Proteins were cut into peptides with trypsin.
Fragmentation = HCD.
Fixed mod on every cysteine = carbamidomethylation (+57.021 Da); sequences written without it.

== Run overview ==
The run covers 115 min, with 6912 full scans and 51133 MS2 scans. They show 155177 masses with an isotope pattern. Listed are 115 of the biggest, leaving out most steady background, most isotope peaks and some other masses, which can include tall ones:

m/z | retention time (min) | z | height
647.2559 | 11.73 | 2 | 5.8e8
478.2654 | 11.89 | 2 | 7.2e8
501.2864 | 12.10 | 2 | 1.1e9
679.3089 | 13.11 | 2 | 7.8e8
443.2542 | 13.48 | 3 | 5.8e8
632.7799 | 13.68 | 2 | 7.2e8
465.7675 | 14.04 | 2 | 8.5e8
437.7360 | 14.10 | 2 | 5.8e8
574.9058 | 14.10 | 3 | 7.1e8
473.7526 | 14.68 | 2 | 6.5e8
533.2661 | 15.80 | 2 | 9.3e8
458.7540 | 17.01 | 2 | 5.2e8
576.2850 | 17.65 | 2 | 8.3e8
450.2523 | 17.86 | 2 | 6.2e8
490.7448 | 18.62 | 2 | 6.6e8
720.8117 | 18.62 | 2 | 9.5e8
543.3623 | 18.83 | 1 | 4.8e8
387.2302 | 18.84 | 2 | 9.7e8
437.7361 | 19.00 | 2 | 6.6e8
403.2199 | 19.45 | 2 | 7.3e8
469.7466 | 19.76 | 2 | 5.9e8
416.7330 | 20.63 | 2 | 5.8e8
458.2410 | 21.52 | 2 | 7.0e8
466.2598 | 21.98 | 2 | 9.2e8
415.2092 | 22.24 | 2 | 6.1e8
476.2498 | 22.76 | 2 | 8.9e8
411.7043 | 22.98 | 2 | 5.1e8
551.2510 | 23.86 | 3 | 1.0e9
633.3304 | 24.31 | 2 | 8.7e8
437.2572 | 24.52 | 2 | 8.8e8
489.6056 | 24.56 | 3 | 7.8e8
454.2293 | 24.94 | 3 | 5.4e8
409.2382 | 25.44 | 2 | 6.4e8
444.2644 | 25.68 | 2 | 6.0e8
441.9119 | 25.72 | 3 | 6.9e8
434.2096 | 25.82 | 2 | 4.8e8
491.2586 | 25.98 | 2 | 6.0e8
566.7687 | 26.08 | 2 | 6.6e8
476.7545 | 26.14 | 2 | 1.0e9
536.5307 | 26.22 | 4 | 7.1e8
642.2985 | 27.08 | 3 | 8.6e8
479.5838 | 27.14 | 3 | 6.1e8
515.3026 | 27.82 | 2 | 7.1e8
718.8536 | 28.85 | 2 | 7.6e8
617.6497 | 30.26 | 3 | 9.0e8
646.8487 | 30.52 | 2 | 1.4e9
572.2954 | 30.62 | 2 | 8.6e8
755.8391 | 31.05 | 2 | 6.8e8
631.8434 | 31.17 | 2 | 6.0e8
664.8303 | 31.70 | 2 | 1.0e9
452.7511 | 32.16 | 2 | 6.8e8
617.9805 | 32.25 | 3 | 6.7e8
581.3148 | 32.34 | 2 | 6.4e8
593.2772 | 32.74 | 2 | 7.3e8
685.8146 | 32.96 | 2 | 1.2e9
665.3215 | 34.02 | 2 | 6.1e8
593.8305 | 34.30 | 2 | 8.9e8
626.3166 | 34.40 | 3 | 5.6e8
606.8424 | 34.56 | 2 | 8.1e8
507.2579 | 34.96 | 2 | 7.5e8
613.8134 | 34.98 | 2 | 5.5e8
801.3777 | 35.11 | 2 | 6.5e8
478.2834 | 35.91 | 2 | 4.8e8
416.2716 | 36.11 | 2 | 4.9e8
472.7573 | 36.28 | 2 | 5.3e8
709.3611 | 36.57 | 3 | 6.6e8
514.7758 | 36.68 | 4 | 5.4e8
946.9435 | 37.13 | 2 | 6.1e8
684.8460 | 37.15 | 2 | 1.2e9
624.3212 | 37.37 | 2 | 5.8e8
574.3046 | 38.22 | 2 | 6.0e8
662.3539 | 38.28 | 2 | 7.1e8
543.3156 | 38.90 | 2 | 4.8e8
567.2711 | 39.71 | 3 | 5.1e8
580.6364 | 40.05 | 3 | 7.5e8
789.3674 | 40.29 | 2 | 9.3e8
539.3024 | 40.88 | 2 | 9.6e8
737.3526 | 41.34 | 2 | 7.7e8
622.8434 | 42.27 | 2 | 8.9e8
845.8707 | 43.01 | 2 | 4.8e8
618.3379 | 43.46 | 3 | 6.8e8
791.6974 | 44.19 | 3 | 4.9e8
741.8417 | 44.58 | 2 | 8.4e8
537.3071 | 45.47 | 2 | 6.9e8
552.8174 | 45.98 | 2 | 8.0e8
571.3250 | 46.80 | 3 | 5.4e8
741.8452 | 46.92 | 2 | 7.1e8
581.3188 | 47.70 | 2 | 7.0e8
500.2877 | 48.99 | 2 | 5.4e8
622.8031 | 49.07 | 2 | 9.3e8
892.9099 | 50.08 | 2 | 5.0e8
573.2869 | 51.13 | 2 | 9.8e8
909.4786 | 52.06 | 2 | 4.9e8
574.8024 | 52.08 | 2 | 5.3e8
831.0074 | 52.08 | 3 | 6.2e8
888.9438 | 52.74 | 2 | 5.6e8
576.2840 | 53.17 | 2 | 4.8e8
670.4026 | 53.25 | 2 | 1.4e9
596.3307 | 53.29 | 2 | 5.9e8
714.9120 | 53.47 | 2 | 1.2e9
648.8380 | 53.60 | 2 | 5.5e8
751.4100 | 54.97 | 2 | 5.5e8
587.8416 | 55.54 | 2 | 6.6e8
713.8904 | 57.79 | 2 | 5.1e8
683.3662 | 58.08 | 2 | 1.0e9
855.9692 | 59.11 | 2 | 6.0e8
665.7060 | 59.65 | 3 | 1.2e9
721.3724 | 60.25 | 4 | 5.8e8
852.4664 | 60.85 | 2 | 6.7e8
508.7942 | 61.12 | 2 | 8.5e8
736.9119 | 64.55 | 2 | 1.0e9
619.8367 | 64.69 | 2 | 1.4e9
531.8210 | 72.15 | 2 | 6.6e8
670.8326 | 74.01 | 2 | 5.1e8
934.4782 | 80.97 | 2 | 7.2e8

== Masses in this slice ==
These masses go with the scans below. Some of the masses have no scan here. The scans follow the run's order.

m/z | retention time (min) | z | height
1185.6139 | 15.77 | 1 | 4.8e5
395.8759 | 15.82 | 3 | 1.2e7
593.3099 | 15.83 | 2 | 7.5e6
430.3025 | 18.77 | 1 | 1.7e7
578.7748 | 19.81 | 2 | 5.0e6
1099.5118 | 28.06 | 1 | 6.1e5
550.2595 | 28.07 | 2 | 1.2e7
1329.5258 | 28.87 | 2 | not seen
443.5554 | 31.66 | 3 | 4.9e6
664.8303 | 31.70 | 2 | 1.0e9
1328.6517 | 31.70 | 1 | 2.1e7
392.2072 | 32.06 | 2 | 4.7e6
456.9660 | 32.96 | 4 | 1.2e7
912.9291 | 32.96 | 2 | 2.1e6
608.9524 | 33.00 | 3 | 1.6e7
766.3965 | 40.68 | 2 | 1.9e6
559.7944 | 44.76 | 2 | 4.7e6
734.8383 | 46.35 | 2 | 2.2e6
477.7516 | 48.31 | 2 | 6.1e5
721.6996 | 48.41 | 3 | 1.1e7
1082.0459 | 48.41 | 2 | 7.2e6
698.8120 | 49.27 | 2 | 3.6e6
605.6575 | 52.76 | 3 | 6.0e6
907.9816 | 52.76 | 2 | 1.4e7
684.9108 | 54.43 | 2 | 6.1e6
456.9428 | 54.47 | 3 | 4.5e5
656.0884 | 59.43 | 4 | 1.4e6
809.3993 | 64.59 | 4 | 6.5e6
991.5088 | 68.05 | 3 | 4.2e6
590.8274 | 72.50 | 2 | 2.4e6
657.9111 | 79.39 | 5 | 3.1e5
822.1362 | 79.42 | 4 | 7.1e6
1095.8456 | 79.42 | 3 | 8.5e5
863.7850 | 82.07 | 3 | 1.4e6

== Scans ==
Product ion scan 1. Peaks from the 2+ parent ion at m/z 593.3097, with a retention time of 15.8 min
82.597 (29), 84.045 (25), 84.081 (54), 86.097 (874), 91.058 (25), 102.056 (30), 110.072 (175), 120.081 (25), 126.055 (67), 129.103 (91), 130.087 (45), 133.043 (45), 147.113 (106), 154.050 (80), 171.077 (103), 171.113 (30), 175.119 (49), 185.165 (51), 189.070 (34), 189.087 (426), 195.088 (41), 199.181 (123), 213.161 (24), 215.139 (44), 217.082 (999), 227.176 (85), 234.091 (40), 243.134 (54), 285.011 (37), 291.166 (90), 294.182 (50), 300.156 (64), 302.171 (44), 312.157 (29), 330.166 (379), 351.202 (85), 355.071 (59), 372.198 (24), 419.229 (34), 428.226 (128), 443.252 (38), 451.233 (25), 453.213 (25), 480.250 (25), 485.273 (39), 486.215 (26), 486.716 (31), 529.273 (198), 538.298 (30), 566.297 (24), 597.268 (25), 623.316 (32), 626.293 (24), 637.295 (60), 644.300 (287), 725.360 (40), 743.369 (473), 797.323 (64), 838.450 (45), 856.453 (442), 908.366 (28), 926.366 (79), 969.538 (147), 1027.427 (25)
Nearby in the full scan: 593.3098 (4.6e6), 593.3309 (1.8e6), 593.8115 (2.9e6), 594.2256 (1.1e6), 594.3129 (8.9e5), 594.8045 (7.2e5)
Labelled peaks:
147.113	y1
291.166	y3
428.226	y4
529.273	y5
644.300	y6
743.369	y7
856.453	y8
969.538	y9
485.273	y9 2+
217.082	b2
330.166	b3
443.252	b4
129.103	y1-H2O
130.087	y1-NH3
626.293	y6-H2O
725.360	y7-H2O
838.450	y8-H2O
312.157	b3-H2O
189.087	a2
302.171	a3
185.165	int LV-CO
195.088	int HG
199.181	int IL-CO
213.161	int LV
215.139	int EI-CO
227.176	int IL
243.134	int EI
453.213	int VDTH
84.045	Imm-E-H2O
84.081	Imm-K-NH3
86.097	Imm-L/I
102.056	Imm-E
110.072	Imm-H
Peptide call: SEILVDTHGSK
Probability correct: 99%

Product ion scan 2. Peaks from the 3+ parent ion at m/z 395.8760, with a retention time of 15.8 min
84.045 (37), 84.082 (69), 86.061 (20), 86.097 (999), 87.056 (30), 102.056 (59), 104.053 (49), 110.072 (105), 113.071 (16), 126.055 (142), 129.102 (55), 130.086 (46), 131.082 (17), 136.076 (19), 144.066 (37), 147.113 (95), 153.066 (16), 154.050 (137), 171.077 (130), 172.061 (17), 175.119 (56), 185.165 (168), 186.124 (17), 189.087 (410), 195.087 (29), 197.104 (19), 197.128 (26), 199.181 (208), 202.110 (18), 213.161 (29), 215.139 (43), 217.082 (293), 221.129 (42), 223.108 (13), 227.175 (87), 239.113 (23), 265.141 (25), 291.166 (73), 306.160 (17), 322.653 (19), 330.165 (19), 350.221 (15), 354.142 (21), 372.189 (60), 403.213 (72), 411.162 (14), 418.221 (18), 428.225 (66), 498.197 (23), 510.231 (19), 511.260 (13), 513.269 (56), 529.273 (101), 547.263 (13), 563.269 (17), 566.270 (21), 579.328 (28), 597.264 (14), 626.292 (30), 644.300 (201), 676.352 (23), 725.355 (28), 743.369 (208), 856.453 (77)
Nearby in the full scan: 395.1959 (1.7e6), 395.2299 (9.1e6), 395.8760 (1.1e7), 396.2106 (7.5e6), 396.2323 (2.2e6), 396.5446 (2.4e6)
Same neutral mass as scan 1, at another charge and at about the same time. The peaks in common include scan 1's b3, y1, y3, y4, y5, y6, y7 and y8.
Labelled peaks:
147.113	y1
291.166	y3
428.225	y4
529.273	y5
265.141	y5 2+
644.300	y6
322.653	y6 2+
743.369	y7
372.189	y7 2+
856.453	y8
217.082	b2
330.165	b3
129.102	y1-H2O
130.086	y1-NH3
511.260	y5-H2O
626.292	y6-H2O
725.355	y7-H2O
189.087	a2
185.165	int LV-CO
195.087	int HG
199.181	int IL-CO
213.161	int LV
227.175	int IL
239.113	int TH
354.142	int DTH
411.162	int DTHG
84.045	Imm-E-H2O
84.082	Imm-K-NH3
86.097	Imm-L/I
102.056	Imm-E
110.072	Imm-H
Peptide call: SEILVDTHGSK
Probability correct: 99%

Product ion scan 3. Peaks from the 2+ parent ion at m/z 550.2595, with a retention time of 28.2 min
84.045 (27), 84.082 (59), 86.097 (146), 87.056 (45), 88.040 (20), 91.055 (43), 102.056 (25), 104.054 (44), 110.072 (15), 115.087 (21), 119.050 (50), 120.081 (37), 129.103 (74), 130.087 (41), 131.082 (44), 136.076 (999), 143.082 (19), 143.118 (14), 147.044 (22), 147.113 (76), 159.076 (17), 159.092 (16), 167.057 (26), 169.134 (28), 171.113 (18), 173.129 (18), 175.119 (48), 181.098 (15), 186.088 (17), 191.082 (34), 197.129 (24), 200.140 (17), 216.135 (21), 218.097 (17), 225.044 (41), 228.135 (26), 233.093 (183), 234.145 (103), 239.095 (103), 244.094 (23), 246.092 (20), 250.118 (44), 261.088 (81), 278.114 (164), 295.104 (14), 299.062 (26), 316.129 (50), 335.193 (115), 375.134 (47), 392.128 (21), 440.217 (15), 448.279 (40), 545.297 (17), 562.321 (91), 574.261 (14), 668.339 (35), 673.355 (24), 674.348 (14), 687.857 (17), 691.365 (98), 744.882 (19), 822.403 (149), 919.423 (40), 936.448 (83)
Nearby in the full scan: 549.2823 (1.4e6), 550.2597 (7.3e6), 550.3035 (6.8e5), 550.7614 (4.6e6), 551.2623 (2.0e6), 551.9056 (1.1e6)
Labelled peaks:
147.113	y1
234.145	y2
335.193	y3
448.279	y4
562.321	y5
691.365	y6
822.403	y7
936.448	y8
278.114	b2
129.103	y1-H2O
130.087	y1-NH3
216.135	y2-H2O
545.297	y5-NH3
673.355	y6-H2O
919.423	y8-NH3
261.088	b2-NH3
392.128	b3-NH3
250.118	a2
200.140	int NL-CO
218.097	int NM-CO
228.135	int NL
244.094	int EN
246.092	int NM
375.134	int NME
84.045	Imm-E-H2O
84.082	Imm-K-NH3
86.097	Imm-L/I
87.056	Imm-N
102.056	Imm-E
104.054	Imm-M
136.076	Imm-Y
Peptide call: YNMENLTSK
Probability correct: 99%

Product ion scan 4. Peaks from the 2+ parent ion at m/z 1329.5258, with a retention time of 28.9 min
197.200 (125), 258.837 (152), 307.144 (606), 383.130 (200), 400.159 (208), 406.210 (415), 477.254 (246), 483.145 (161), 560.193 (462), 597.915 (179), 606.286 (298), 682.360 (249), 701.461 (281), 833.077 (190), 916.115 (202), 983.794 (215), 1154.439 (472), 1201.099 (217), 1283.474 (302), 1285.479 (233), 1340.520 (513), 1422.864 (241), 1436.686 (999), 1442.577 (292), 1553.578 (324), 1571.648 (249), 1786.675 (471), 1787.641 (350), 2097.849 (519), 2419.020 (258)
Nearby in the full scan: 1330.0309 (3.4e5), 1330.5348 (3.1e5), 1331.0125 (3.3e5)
Labelled peaks:
307.144	y2
406.210	y3
477.254	y4
606.286	y5
1154.439	y10
1283.474	y11
1340.520	y12
1786.675	y16
2097.849	y19
400.159	b4
560.193	b5
1553.578	y14-NH3
383.130	b4-NH3
Peptide call: GNNNCPLTSEETGEGCESDEAVCK selected as M+1
Probability correct: 90%

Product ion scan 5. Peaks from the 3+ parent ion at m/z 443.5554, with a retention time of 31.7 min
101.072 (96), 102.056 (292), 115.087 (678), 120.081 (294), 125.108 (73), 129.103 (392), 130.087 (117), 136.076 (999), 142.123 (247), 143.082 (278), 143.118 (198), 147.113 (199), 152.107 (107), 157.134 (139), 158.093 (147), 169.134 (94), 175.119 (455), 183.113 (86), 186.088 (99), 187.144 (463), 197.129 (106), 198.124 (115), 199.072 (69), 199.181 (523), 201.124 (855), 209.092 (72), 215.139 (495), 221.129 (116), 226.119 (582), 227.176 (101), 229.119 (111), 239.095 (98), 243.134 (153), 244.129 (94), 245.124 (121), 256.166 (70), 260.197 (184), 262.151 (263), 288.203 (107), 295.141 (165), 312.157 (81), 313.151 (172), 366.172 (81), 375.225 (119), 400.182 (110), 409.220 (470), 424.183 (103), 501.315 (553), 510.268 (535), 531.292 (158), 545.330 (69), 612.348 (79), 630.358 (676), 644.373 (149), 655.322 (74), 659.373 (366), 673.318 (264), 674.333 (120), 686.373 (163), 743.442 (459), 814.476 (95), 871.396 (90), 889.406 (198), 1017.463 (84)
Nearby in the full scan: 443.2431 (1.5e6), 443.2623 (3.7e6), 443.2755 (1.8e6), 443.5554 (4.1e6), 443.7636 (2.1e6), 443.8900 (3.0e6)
Labelled peaks:
175.119	y1
262.151	y2
409.220	y3
510.268	y4
889.406	y7
1017.463	y8
215.139	b2
158.093	y1-NH3
245.124	y2-NH3
655.322	y5-H2O
871.396	y7-H2O
197.129	b2-H2O
187.144	a2
295.141	int PQS-H2O
313.151	int PQS
101.072	Imm-Q
102.056	Imm-E
120.081	Imm-F
136.076	Imm-Y
Peptide call: LTPQSEYTFSR
Probability correct: 99%

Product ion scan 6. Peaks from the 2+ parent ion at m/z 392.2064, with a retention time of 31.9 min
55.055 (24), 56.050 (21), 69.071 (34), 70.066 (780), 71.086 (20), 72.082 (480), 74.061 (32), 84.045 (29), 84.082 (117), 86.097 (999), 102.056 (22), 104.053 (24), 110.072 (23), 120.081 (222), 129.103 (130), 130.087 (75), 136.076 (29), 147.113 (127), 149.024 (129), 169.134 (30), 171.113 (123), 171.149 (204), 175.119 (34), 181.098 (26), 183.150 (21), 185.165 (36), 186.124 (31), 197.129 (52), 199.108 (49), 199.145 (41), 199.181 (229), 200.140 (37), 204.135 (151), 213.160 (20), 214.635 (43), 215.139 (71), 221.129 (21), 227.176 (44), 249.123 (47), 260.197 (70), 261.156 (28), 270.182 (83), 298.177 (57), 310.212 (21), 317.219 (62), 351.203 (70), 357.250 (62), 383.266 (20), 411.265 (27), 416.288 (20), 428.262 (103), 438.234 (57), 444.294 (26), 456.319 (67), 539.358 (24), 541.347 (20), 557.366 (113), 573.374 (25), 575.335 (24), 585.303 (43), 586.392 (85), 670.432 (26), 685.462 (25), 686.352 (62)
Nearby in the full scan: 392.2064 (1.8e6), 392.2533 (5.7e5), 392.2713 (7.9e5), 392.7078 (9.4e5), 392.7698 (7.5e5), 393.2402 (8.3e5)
Labelled peaks:
147.113	y1
204.135	y2
351.203	y3
438.234	y4
585.303	y5
686.352	y6
199.108	b2
129.103	y1-H2O
130.087	y1-NH3
186.124	y2-H2O
181.098	b2-H2O
171.113	a2
70.066	Imm-P
74.061	Imm-T
84.082	Imm-K-NH3
120.081	Imm-F
Peptide call: PTFSFGK
Probability correct: 95%

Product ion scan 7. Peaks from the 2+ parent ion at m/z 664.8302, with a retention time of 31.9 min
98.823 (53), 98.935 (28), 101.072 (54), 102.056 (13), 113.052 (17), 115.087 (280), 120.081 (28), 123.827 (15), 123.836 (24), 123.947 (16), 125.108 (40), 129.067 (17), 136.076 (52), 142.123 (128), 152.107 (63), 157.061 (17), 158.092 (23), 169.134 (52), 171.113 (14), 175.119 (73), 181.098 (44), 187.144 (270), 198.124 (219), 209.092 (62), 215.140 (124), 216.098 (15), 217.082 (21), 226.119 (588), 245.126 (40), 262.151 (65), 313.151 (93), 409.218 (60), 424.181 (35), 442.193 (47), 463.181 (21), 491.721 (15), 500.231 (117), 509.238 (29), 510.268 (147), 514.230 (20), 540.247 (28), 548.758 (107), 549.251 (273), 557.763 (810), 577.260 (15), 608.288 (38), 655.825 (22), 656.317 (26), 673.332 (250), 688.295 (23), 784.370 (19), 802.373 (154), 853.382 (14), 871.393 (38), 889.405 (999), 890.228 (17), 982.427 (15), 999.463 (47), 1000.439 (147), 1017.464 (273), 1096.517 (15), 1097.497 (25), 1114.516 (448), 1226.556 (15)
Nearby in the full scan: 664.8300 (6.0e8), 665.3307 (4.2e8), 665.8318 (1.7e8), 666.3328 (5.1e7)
Same neutral mass as scan 5, at another charge and at about the same time. Recurring here: scan 5's b2, y1, y2, y3, y4, y7 and y8.
Labelled peaks:
175.119	y1
262.151	y2
409.218	y3
510.268	y4
673.332	y5
802.373	y6
889.405	y7
1017.464	y8
509.238	y8 2+
1114.516	y9
557.763	y9 2+
608.288	y10 2+
215.140	b2
158.092	y1-NH3
245.126	y2-NH3
784.370	y6-H2O
871.393	y7-H2O
999.463	y8-H2O
1000.439	y8-NH3
500.231	y8-H2O 2+
1096.517	y9-H2O
1097.497	y9-NH3
548.758	y9-H2O 2+
549.251	y9-NH3 2+
187.144	a2
655.825	prec-H2O 2+
198.124	int PQ-CO
216.098	int QS
217.082	int SE
226.119	int PQ
313.151	int PQS
442.193	int PQSE
101.072	Imm-Q
102.056	Imm-E
120.081	Imm-F
136.076	Imm-Y
Peptide call: LTPQSEYTFSR
Probability correct: 99%

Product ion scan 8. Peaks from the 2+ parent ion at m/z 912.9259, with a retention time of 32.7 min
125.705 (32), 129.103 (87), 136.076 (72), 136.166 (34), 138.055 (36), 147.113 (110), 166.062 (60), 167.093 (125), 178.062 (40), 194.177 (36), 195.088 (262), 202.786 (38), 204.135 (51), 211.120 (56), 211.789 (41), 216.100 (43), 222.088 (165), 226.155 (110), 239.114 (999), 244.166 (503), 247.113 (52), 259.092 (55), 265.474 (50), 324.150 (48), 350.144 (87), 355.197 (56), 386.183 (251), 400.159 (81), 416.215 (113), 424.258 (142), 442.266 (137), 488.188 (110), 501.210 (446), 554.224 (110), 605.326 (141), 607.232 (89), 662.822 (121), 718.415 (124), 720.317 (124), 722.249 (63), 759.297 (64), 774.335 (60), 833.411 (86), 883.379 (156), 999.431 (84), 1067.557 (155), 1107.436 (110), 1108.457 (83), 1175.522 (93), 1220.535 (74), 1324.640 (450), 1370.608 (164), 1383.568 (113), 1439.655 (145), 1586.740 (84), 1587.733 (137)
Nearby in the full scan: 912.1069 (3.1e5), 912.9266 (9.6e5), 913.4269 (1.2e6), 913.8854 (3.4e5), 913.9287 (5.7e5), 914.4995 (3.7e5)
Labelled peaks:
147.113	y1
244.166	y2
442.266	y4
605.326	y5
718.415	y6
1067.557	y9
1324.640	y11
662.822	y11 2+
1439.655	y12
1586.740	y13
239.114	b2
386.183	b3
501.210	b4
1107.436	b9
554.224	b9 2+
1220.535	b10
1383.568	b11
129.103	y1-H2O
226.155	y2-H2O
424.258	y4-H2O
211.120	a2
350.144	int PHD
400.159	int HFD
607.232	int PCPHD
720.317	int PCPHDL
136.076	Imm-Y
1587.733	y13 isotope
Peptide call: THFDPCPHDLYPTPK
Probability correct: 99%

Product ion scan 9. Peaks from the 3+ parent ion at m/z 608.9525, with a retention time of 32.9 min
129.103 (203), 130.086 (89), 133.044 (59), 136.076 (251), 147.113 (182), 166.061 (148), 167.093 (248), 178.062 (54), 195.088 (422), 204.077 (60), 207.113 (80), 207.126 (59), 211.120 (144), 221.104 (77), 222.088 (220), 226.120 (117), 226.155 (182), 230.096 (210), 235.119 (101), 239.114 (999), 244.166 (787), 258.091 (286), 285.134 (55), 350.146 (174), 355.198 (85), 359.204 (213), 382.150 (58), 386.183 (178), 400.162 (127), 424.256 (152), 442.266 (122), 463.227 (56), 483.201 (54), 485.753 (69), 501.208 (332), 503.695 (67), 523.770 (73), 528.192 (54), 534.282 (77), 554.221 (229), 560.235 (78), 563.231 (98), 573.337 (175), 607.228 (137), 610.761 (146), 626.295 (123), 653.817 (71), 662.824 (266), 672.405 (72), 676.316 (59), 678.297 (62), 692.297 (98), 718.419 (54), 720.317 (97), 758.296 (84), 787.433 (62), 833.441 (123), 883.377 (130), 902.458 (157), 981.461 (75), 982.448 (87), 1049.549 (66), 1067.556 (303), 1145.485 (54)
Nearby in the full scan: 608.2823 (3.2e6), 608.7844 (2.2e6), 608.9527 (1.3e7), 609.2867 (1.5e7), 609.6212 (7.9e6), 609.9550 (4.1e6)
Same neutral mass as scan 8, in a different charge state and at about the same time. Shared peaks include that scan's b4, b9 2+, y1, y2, y4, y6, y9 and y11 2+.
Labelled peaks:
147.113	y1
244.166	y2
442.266	y4
718.419	y6
833.441	y7
485.753	y8 2+
1067.556	y9
534.282	y9 2+
662.824	y11 2+
239.114	b2
386.183	b3
501.208	b4
758.296	b6
554.221	b9 2+
610.761	b10 2+
692.297	b11 2+
129.103	y1-H2O
130.086	y1-NH3
226.155	y2-H2O
424.256	y4-H2O
1049.549	y9-H2O
653.817	y11-H2O 2+
221.104	b2-H2O
483.201	b4-H2O
211.120	a2
207.126	int PH-CO
230.096	int PC-CO
235.119	int PH
258.091	int PC
285.134	int HF
350.146	int PHD
400.162	int HFD
607.228	int PCPHD
626.295	int PHDLY
720.317	int PCPHDL
133.044	Imm-C(cam)
136.076	Imm-Y
Peptide call: THFDPCPHDLYPTPK
Probability correct: 99%

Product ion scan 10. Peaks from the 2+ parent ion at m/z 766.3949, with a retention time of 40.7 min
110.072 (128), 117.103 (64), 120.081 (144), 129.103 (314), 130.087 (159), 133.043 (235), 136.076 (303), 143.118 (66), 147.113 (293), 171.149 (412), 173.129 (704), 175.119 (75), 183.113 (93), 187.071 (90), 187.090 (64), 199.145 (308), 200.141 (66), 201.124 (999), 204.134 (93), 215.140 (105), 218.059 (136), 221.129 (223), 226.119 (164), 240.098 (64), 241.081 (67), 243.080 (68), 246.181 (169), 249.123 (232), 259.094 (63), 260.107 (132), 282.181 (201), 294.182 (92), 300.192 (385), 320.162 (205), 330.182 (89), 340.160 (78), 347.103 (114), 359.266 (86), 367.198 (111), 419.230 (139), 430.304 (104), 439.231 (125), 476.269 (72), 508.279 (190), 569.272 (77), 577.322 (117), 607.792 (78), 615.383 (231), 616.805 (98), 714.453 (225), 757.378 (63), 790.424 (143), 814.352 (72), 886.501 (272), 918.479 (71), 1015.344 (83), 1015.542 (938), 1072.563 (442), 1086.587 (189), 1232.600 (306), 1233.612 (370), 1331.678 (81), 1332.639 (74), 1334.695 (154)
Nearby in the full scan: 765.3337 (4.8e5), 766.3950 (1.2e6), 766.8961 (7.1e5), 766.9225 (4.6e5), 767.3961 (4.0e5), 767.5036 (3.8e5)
Labelled peaks:
147.113	y1
246.181	y2
359.266	y3
430.304	y4
615.383	y6
714.453	y7
886.501	y9
1015.542	y10
508.279	y10 2+
1072.563	y11
1232.600	y12
616.805	y12 2+
1331.678	y13
201.124	b2
300.192	b3
129.103	y1-H2O
130.087	y1-NH3
607.792	y12-H2O 2+
183.113	b2-H2O
282.181	b3-H2O
173.129	a2
187.071	int GE
218.059	int CG
260.107	int VC
347.103	int CGE
133.043	Imm-C(cam)
1233.612	y12 isotope
Peptide call: SLVCGEGDVGQALVK
Probability correct: 99%

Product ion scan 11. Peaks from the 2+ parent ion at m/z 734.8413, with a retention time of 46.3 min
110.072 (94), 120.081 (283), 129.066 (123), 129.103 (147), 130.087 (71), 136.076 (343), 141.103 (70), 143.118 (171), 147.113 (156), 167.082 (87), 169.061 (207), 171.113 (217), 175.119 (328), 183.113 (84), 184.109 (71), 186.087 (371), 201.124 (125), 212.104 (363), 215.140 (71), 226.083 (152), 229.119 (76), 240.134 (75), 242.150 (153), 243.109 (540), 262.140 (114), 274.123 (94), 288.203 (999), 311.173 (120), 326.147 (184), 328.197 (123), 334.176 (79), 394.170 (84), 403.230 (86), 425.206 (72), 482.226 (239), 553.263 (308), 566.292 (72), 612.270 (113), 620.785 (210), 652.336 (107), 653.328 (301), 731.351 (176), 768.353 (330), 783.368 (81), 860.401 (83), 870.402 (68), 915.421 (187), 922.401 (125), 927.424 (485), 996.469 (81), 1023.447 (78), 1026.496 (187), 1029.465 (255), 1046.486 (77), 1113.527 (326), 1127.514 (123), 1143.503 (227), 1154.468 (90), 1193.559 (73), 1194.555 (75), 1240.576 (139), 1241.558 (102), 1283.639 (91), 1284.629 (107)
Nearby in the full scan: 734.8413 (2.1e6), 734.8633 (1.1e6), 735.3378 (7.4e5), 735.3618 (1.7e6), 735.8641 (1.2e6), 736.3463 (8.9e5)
Labelled peaks:
175.119	y1
288.203	y2
403.230	y3
566.292	y4
653.328	y5
768.353	y6
915.421	y7
1029.465	y8
1143.503	y9
620.785	y10 2+
229.119	b2
612.270	y10-NH3 2+
201.124	a2
326.147	int PNN
120.081	Imm-F
136.076	Imm-Y
Peptide call: LDPNNFDSYDIR
Probability correct: 99%

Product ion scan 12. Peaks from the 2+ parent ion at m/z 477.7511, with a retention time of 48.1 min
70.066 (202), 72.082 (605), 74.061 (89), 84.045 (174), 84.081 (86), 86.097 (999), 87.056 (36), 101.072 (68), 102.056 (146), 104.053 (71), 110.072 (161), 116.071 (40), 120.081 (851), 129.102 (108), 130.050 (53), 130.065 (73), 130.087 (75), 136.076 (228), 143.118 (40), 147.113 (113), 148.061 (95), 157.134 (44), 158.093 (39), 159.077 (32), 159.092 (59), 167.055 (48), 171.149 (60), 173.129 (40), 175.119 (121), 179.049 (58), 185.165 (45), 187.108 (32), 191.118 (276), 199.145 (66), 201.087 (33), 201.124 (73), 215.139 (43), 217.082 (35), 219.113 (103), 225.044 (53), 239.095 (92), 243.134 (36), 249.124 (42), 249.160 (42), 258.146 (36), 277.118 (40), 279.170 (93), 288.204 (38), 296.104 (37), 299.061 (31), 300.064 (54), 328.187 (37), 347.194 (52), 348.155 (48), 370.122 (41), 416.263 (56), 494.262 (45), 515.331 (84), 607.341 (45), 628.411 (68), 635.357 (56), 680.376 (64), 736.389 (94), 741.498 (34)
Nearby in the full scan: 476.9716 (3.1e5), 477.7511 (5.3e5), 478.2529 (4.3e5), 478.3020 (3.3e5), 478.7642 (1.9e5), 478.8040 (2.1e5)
Labelled peaks:
147.113	y1
347.194	y3
494.262	y4
607.341	y5
736.389	y6
219.113	b2
348.155	b3
129.102	y1-H2O
130.087	y1-NH3
258.146	y2-H2O
191.118	a2
201.087	int AE
215.139	int EL-CO
243.134	int EL
249.124	int FE-CO
277.118	int FE
84.045	Imm-E-H2O
84.081	Imm-K-NH3
86.097	Imm-L/I
102.056	Imm-E
120.081	Imm-F
Peptide call: AFELFAEK
Probability correct: 99%
Likely co-fragmented peptide: VDILVGIAR, charge 2, m/z 478.30; its peaks: y1 175.119, b3 328.187, y4 416.263, y5 515.331, y6 628.411, y7 741.498

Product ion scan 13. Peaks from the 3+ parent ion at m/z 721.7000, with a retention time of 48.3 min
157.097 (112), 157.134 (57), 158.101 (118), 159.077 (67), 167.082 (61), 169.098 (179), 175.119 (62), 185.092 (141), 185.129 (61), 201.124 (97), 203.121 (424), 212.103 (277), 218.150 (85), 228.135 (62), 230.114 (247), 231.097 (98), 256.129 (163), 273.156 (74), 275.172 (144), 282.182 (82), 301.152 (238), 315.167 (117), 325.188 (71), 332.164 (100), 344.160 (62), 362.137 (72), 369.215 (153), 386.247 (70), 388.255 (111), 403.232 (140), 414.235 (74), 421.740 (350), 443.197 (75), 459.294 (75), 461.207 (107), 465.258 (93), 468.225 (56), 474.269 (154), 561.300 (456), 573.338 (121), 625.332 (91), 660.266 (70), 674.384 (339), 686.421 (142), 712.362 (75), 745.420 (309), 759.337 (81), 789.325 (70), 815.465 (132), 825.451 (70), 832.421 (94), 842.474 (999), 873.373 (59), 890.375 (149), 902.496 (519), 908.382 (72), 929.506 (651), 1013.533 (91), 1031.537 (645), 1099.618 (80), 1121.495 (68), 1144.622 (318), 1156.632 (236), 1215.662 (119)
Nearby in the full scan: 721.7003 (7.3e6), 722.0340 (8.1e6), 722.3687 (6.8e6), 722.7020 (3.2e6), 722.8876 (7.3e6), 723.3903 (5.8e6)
Labelled peaks:
218.150	y2
403.232	y4
474.269	y5
561.300	y6
674.384	y7
745.420	y8
842.474	y9
421.740	y9 2+
929.506	y10
465.258	y10 2+
1099.618	y12
1156.632	y13
332.164	b3
461.207	b4
908.382	b9
1121.495	b12
201.124	y2-NH3
825.451	y9-NH3
443.197	b4-H2O
789.325	b8-H2O
890.375	b9-H2O
203.121	a2
157.097	int VG
157.134	int AL-CO
159.077	int SA
167.082	int SP-H2O
169.098	int PA
185.092	int SP
185.129	int AL
228.135	int GGI
231.097	int TE
256.129	int SPA
282.182	int PAL
315.167	int TVGG
362.137	int TEM
369.215	int ISPA
Peptide call: MVTEMGSATVGGISPALSANAAK
Probability correct: 99%

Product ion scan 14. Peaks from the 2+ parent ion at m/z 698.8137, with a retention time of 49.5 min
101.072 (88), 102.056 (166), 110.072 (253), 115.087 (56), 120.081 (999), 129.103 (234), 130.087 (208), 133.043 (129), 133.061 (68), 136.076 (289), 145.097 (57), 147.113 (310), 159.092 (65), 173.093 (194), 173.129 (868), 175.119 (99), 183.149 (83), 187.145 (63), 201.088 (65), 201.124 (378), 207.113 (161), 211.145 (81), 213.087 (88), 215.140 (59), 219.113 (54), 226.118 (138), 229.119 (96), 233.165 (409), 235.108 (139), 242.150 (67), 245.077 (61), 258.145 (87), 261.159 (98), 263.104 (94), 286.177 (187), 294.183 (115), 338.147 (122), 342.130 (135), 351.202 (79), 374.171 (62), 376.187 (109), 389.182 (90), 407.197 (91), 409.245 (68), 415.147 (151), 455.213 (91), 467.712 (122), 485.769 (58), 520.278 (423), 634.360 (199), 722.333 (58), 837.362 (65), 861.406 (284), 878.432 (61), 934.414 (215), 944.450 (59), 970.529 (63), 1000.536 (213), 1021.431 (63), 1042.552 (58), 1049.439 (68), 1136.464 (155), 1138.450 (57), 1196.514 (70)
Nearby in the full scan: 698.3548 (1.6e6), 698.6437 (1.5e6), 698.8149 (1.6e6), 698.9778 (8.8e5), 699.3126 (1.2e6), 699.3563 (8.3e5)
Labelled peaks:
147.113	y1
407.197	y3
520.278	y4
861.406	y7
1021.431	y8
1136.464	y9
261.159	b2
376.187	b3
129.103	y1-H2O
130.087	y1-NH3
258.145	y2-H2O
389.182	y3-H2O
374.171	y6-NH3 2+
233.165	a2
342.130	int PDE
455.213	int PDEL
102.056	Imm-E
120.081	Imm-F
133.043	Imm-C(cam)
Peptide call: LFDCPDELMEK
Probability correct: 98%

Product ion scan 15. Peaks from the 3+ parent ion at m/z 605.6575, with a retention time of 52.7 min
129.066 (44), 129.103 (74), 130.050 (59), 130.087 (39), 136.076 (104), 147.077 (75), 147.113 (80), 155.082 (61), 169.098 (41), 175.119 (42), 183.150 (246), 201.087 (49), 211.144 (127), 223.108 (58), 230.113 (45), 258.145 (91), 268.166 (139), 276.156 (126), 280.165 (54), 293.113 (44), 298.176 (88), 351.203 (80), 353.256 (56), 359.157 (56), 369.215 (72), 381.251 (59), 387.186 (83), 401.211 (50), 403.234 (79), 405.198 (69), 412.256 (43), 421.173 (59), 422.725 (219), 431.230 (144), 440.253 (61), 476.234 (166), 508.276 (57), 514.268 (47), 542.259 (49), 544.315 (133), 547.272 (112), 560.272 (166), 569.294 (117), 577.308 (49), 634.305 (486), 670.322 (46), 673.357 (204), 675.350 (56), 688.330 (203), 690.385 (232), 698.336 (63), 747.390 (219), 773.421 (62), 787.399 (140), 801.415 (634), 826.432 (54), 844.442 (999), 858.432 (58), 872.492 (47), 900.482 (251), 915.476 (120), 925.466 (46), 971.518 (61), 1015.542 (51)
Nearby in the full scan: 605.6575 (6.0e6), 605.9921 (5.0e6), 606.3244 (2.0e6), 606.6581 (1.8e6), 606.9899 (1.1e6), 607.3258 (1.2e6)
Labelled peaks:
147.113	y1
276.156	y2
405.198	y3
476.234	y4
547.272	y5
634.305	y6
747.390	y7
844.442	y8
422.725	y8 2+
915.476	y9
211.144	b2
268.166	b3
381.251	b4
544.315	b5
673.357	b6
801.415	b7
900.482	b8
971.518	b9
129.103	y1-H2O
130.087	y1-NH3
258.145	y2-H2O
387.186	y3-H2O
826.432	y8-H2O
183.150	a2
353.256	a4
773.421	a7
872.492	a8
155.082	int PG
169.098	int AP
201.087	int AE
230.113	int SAA
280.165	int PLS-H2O
293.113	int YE
298.176	int PLS
359.157	int SAAE
369.215	int APLS
421.173	int YEQ
431.230	int PGLY
440.253	int PLSAA
560.272	int PGLYE
569.294	int PLSAAE
688.330	int PGLYEQ
136.076	Imm-Y
Peptide call: IPGLYEQVAPLSAAEEK
Probability correct: 98%

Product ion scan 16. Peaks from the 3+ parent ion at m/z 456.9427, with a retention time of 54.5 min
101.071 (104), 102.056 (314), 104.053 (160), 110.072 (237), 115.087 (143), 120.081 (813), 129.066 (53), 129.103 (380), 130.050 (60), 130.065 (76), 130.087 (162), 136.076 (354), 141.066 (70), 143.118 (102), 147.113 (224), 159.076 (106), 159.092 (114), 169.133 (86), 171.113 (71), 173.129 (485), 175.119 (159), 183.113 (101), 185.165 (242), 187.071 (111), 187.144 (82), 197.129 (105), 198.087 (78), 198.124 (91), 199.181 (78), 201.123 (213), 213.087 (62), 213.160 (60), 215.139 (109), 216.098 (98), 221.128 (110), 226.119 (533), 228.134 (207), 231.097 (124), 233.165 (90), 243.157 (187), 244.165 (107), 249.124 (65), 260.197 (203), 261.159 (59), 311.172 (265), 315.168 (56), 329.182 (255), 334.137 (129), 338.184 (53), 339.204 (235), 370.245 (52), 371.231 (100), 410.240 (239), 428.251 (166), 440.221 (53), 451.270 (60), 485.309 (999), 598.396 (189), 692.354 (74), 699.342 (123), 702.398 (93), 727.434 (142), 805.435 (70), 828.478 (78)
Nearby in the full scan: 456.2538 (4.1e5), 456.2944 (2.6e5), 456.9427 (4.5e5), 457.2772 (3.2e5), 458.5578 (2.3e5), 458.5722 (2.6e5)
Labelled peaks:
147.113	y1
260.197	y2
485.309	y4
243.157	y4 2+
598.396	y5
727.434	y6
828.478	y7
228.134	b2
329.182	b3
428.251	b4
129.103	y1-H2O
130.087	y1-NH3
370.245	y3-H2O
371.231	y3-NH3
311.172	b3-H2O
410.240	b4-H2O
451.270	prec-NH3 3+
315.168	int NTV
339.204	int LPQ
101.071	Imm-Q
102.056	Imm-E
Peptide call: LNTVITELPQLK
Probability correct: 99%

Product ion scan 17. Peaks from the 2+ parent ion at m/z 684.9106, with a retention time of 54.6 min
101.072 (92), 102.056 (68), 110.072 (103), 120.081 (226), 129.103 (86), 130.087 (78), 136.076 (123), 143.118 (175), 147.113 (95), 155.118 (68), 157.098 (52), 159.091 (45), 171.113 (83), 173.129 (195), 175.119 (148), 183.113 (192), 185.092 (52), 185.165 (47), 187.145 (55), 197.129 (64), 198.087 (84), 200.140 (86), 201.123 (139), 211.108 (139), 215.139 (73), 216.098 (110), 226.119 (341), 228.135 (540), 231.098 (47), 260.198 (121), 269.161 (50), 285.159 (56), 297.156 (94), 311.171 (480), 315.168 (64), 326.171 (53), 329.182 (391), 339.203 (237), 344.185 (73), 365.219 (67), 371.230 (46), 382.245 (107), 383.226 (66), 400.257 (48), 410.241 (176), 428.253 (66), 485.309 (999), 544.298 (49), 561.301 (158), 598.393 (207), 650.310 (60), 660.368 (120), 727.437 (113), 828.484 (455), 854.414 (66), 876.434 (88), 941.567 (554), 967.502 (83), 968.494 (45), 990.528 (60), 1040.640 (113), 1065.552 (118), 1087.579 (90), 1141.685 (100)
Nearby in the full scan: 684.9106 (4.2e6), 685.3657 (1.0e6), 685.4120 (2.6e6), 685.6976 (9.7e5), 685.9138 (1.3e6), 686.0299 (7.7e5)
The same neutral mass as scan 16, in a different charge state and at about the same time. Recurring here: scan 16's b3, b4, y1, y2, y4, y5, y6 and y7.
Labelled peaks:
147.113	y1
260.198	y2
485.309	y4
598.393	y5
727.437	y6
828.484	y7
941.567	y8
1040.640	y9
1141.685	y10
228.135	b2
329.182	b3
428.253	b4
129.103	y1-H2O
130.087	y1-NH3
371.230	y3-NH3
211.108	b2-NH3
311.171	b3-H2O
410.241	b4-H2O
200.140	a2
400.257	a4
173.129	int TV-CO
183.113	int TV-H2O
187.145	int IT-CO
197.129	int IT-H2O
198.087	int NT-H2O
201.123	int TV
215.139	int IT
216.098	int NT
226.119	int PQ
231.098	int TE
297.156	int NTV-H2O
315.168	int NTV
339.203	int LPQ
101.072	Imm-Q
102.056	Imm-E
Peptide call: LNTVITELPQLK
Probability correct: 99%

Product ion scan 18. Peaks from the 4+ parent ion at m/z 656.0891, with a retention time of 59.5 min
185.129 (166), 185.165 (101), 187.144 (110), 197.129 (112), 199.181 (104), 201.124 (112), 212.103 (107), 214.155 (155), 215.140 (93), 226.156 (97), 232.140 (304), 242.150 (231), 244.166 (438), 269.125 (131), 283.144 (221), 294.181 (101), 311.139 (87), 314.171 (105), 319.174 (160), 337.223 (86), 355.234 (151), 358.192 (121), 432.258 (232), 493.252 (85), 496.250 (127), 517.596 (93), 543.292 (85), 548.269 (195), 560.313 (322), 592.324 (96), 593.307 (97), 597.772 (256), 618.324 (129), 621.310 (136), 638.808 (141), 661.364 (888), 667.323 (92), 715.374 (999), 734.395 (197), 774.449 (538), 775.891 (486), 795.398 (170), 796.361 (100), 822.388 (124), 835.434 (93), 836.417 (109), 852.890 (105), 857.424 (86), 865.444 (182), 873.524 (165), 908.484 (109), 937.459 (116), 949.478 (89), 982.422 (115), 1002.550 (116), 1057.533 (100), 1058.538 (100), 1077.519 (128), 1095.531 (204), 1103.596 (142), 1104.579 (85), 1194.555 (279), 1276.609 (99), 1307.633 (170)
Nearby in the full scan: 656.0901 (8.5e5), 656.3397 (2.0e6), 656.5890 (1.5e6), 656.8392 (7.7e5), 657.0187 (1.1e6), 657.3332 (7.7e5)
Labelled peaks:
244.166	y2
775.891	y13 2+
517.596	y13 3+
857.424	y14 2+
185.129	b2
314.171	b3
795.398	b9
908.484	b10
226.156	y2-H2O
Peptide call: IAEVGGPGNLYPGFHIDHQFDIPK
Probability correct: 90%

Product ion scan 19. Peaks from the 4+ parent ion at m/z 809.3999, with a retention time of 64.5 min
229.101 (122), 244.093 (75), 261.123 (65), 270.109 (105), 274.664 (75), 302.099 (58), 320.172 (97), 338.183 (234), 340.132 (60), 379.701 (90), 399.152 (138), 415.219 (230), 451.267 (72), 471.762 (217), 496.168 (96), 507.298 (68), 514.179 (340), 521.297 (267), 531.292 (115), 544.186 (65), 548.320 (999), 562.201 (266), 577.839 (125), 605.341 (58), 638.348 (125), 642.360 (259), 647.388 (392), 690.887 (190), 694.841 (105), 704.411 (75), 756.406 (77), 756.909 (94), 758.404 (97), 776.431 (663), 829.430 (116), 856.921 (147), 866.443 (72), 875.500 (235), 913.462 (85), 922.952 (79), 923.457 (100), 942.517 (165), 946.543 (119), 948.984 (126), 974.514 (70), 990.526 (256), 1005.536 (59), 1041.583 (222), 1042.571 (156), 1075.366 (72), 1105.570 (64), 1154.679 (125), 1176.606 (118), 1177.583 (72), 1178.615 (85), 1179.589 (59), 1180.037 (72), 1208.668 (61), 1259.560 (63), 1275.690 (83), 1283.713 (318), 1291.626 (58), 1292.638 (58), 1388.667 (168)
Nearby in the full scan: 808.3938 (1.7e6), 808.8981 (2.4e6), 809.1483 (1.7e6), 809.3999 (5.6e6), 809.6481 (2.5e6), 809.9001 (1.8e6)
Labelled peaks: -
Peptide call: no confident match

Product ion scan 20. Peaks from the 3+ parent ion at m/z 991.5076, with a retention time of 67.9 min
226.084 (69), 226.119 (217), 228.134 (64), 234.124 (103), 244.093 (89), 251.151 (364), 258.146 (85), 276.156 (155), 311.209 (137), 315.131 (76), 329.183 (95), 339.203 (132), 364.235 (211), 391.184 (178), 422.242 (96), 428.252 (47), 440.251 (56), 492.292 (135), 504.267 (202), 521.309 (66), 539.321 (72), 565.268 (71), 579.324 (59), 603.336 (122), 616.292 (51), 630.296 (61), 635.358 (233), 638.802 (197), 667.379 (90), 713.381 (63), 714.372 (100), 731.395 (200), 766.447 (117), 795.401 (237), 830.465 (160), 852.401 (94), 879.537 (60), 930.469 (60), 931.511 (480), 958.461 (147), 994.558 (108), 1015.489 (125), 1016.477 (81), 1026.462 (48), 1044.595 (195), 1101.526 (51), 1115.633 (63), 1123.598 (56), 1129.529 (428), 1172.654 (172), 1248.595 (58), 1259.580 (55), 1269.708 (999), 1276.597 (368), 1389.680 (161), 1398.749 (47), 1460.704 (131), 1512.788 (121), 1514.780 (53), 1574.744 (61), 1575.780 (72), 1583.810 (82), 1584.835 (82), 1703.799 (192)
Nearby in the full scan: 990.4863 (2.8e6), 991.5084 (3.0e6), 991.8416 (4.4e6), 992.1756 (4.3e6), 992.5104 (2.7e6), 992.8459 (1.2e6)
Labelled peaks:
276.156	y2
391.184	y3
504.267	y4
603.336	y5
731.395	y6
830.465	y7
931.511	y8
1044.595	y9
1115.633	y10
1172.654	y11
1269.708	y12
635.358	y12 2+
1398.749	y13
1512.788	y14
251.151	b2
364.235	b3
492.292	b4
579.324	b5
795.401	b7
958.461	b8
1015.489	b9
1129.529	b10
565.268	b10 2+
1276.597	b11
638.802	b11 2+
1389.680	b12
1703.799	b15
852.401	b15 2+
258.146	y2-H2O
713.381	y6-H2O
714.372	y6-NH3
1259.580	b11-NH3
930.469	a8
1248.595	a11
226.084	int NE-H2O
226.119	int PGA
228.134	int VQ
244.093	int NE
315.131	int ANE
329.183	int IQS
339.203	int PGAI
428.252	int TVQV
440.251	int PGAIT
539.321	int PGAITV
Peptide call: LHIQSTDYGNFLANEPGAITVQVIDEK
Probability correct: 99%

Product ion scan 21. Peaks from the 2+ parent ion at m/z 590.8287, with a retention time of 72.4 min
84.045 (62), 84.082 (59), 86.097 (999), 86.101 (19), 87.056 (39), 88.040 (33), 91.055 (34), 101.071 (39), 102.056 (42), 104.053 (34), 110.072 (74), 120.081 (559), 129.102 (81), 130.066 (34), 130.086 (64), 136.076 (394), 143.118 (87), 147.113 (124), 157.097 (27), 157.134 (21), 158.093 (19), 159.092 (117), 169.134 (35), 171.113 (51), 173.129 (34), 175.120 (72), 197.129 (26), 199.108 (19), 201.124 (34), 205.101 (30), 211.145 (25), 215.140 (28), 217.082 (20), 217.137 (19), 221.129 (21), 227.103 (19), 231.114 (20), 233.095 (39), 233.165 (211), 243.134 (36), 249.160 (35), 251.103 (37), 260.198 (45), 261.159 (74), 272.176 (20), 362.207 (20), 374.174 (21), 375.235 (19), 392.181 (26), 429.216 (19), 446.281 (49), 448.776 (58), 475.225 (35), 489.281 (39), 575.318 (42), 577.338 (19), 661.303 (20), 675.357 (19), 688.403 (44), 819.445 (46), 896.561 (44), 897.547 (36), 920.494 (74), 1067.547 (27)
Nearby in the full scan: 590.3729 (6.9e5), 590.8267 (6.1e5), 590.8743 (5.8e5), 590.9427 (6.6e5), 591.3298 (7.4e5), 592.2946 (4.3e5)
Labelled peaks:
147.113	y1
260.198	y2
446.281	y3
575.318	y4
688.403	y5
819.445	y6
920.494	y7
261.159	b2
362.207	b3
129.102	y1-H2O
130.086	y1-NH3
233.165	a2
205.101	int TM-CO
215.140	int IE-CO
233.095	int TM
243.134	int IE
374.174	int MIE
429.216	int IEW
475.225	int TMIE
84.045	Imm-E-H2O
84.082	Imm-K-NH3
86.097	Imm-L/I
102.056	Imm-E
104.053	Imm-M
120.081	Imm-F
159.092	Imm-W
Peptide call: LFTMIEWIK
Probability correct: 99%

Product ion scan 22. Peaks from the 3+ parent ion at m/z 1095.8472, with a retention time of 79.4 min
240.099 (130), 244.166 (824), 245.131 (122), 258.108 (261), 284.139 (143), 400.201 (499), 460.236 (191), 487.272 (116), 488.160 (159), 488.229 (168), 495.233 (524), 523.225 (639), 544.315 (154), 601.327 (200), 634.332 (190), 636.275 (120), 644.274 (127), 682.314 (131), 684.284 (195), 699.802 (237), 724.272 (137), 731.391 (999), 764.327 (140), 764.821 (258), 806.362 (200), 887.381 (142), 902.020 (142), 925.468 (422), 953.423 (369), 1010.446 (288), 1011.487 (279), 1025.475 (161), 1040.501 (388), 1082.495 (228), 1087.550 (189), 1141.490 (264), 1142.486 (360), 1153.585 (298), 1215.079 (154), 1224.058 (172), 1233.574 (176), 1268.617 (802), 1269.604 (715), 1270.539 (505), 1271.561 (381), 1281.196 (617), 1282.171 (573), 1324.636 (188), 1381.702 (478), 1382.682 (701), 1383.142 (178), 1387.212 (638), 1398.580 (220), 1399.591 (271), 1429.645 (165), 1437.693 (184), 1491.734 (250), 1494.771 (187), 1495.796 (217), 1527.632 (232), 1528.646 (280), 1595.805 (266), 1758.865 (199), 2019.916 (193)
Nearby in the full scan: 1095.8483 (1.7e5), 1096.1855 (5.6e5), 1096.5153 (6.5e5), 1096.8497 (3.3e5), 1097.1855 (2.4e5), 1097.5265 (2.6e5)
Labelled peaks:
244.166	y2
487.272	y4
634.332	y5
731.391	y6
925.468	y8
1040.501	y9
1153.585	y10
1268.617	y11
1381.702	y12
1494.771	y13
1595.805	y14
1758.865	y15
258.108	b3
523.225	b5
806.362	b7
953.423	b8
1010.446	b9
1141.490	b10
1270.539	b11
1398.580	b12
699.802	b12 2+
1527.632	b13
764.327	b13 2+
1324.636	y22-H2O 2+
240.099	b3-H2O
887.381	b15-H2O 2+
495.233	a5
245.131	int PF
284.139	int PW
488.229	int PWFG
1142.486	b10 isotope
1399.591	b12 isotope
1528.646	b13 isotope
Peptide call: AADQHPWFGMEQEYTLLDIDGHPFGWPK
Probability correct: 99%

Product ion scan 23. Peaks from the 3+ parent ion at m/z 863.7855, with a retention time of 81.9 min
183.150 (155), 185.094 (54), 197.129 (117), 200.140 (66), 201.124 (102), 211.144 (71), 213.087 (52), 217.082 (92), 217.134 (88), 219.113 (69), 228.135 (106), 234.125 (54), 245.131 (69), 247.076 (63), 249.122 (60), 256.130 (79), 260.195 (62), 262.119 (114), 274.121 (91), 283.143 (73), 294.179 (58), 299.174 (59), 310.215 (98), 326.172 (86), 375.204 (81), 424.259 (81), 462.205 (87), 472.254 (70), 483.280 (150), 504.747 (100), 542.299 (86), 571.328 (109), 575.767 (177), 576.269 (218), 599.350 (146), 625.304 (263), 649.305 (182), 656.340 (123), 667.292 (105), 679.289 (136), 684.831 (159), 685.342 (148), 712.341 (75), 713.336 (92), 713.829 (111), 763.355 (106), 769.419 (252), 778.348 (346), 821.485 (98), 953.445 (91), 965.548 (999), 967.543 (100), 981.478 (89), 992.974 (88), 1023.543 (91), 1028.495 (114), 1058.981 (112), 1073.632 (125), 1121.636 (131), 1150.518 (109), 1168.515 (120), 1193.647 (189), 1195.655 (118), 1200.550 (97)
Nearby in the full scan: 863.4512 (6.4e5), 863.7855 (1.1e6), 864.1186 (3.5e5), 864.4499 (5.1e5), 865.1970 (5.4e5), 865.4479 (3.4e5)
Labelled peaks:
294.179	y2
542.299	y4
656.340	y5
769.419	y6
965.548	y8
483.280	y8 2+
1121.636	y10
197.129	b2
778.348	b9
625.304	b13 2+
228.135	int AGV
310.215	int PVI
375.204	int FLN
424.259	int PVIN
472.254	int PFLN
571.328	int PVINF
Peptide call: VPGGGSDHAPFLNFAGVPVINFTFK selected as M+1
Probability correct: 90%

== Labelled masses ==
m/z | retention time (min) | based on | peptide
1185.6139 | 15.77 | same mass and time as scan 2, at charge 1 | SEILVDTHGSK
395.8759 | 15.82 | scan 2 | SEILVDTHGSK
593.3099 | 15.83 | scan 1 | SEILVDTHGSK
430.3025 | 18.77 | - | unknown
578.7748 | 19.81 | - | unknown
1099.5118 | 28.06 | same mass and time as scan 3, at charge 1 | YNMENLTSK
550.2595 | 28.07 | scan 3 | YNMENLTSK
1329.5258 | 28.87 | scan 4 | GNNNCPLTSEETGEGCESDEAVCK selected as M+1
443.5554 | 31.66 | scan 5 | LTPQSEYTFSR
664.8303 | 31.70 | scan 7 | LTPQSEYTFSR
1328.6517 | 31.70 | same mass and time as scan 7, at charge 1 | LTPQSEYTFSR
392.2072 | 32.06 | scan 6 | PTFSFGK
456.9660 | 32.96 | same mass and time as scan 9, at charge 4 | THFDPCPHDLYPTPK
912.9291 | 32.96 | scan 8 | THFDPCPHDLYPTPK
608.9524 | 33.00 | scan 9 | THFDPCPHDLYPTPK
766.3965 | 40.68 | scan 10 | SLVCGEGDVGQALVK
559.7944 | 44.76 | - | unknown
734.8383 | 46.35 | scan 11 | LDPNNFDSYDIR
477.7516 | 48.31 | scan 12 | AFELFAEK
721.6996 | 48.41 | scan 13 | MVTEMGSATVGGISPALSANAAK
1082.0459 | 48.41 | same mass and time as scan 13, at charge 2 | MVTEMGSATVGGISPALSANAAK
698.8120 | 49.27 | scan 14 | LFDCPDELMEK
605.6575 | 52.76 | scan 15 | IPGLYEQVAPLSAAEEK
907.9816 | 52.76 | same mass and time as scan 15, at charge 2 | IPGLYEQVAPLSAAEEK
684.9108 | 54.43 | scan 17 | LNTVITELPQLK
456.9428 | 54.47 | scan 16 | LNTVITELPQLK
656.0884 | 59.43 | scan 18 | IAEVGGPGNLYPGFHIDHQFDIPK
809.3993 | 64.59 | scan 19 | unknown
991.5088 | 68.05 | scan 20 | LHIQSTDYGNFLANEPGAITVQVIDEK
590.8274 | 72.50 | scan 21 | LFTMIEWIK
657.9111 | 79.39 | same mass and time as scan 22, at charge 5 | AADQHPWFGMEQEYTLLDIDGHPFGWPK
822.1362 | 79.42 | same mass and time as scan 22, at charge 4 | AADQHPWFGMEQEYTLLDIDGHPFGWPK
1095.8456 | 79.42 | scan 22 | AADQHPWFGMEQEYTLLDIDGHPFGWPK
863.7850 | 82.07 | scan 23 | VPGGGSDHAPFLNFAGVPVINFTFK selected as M+1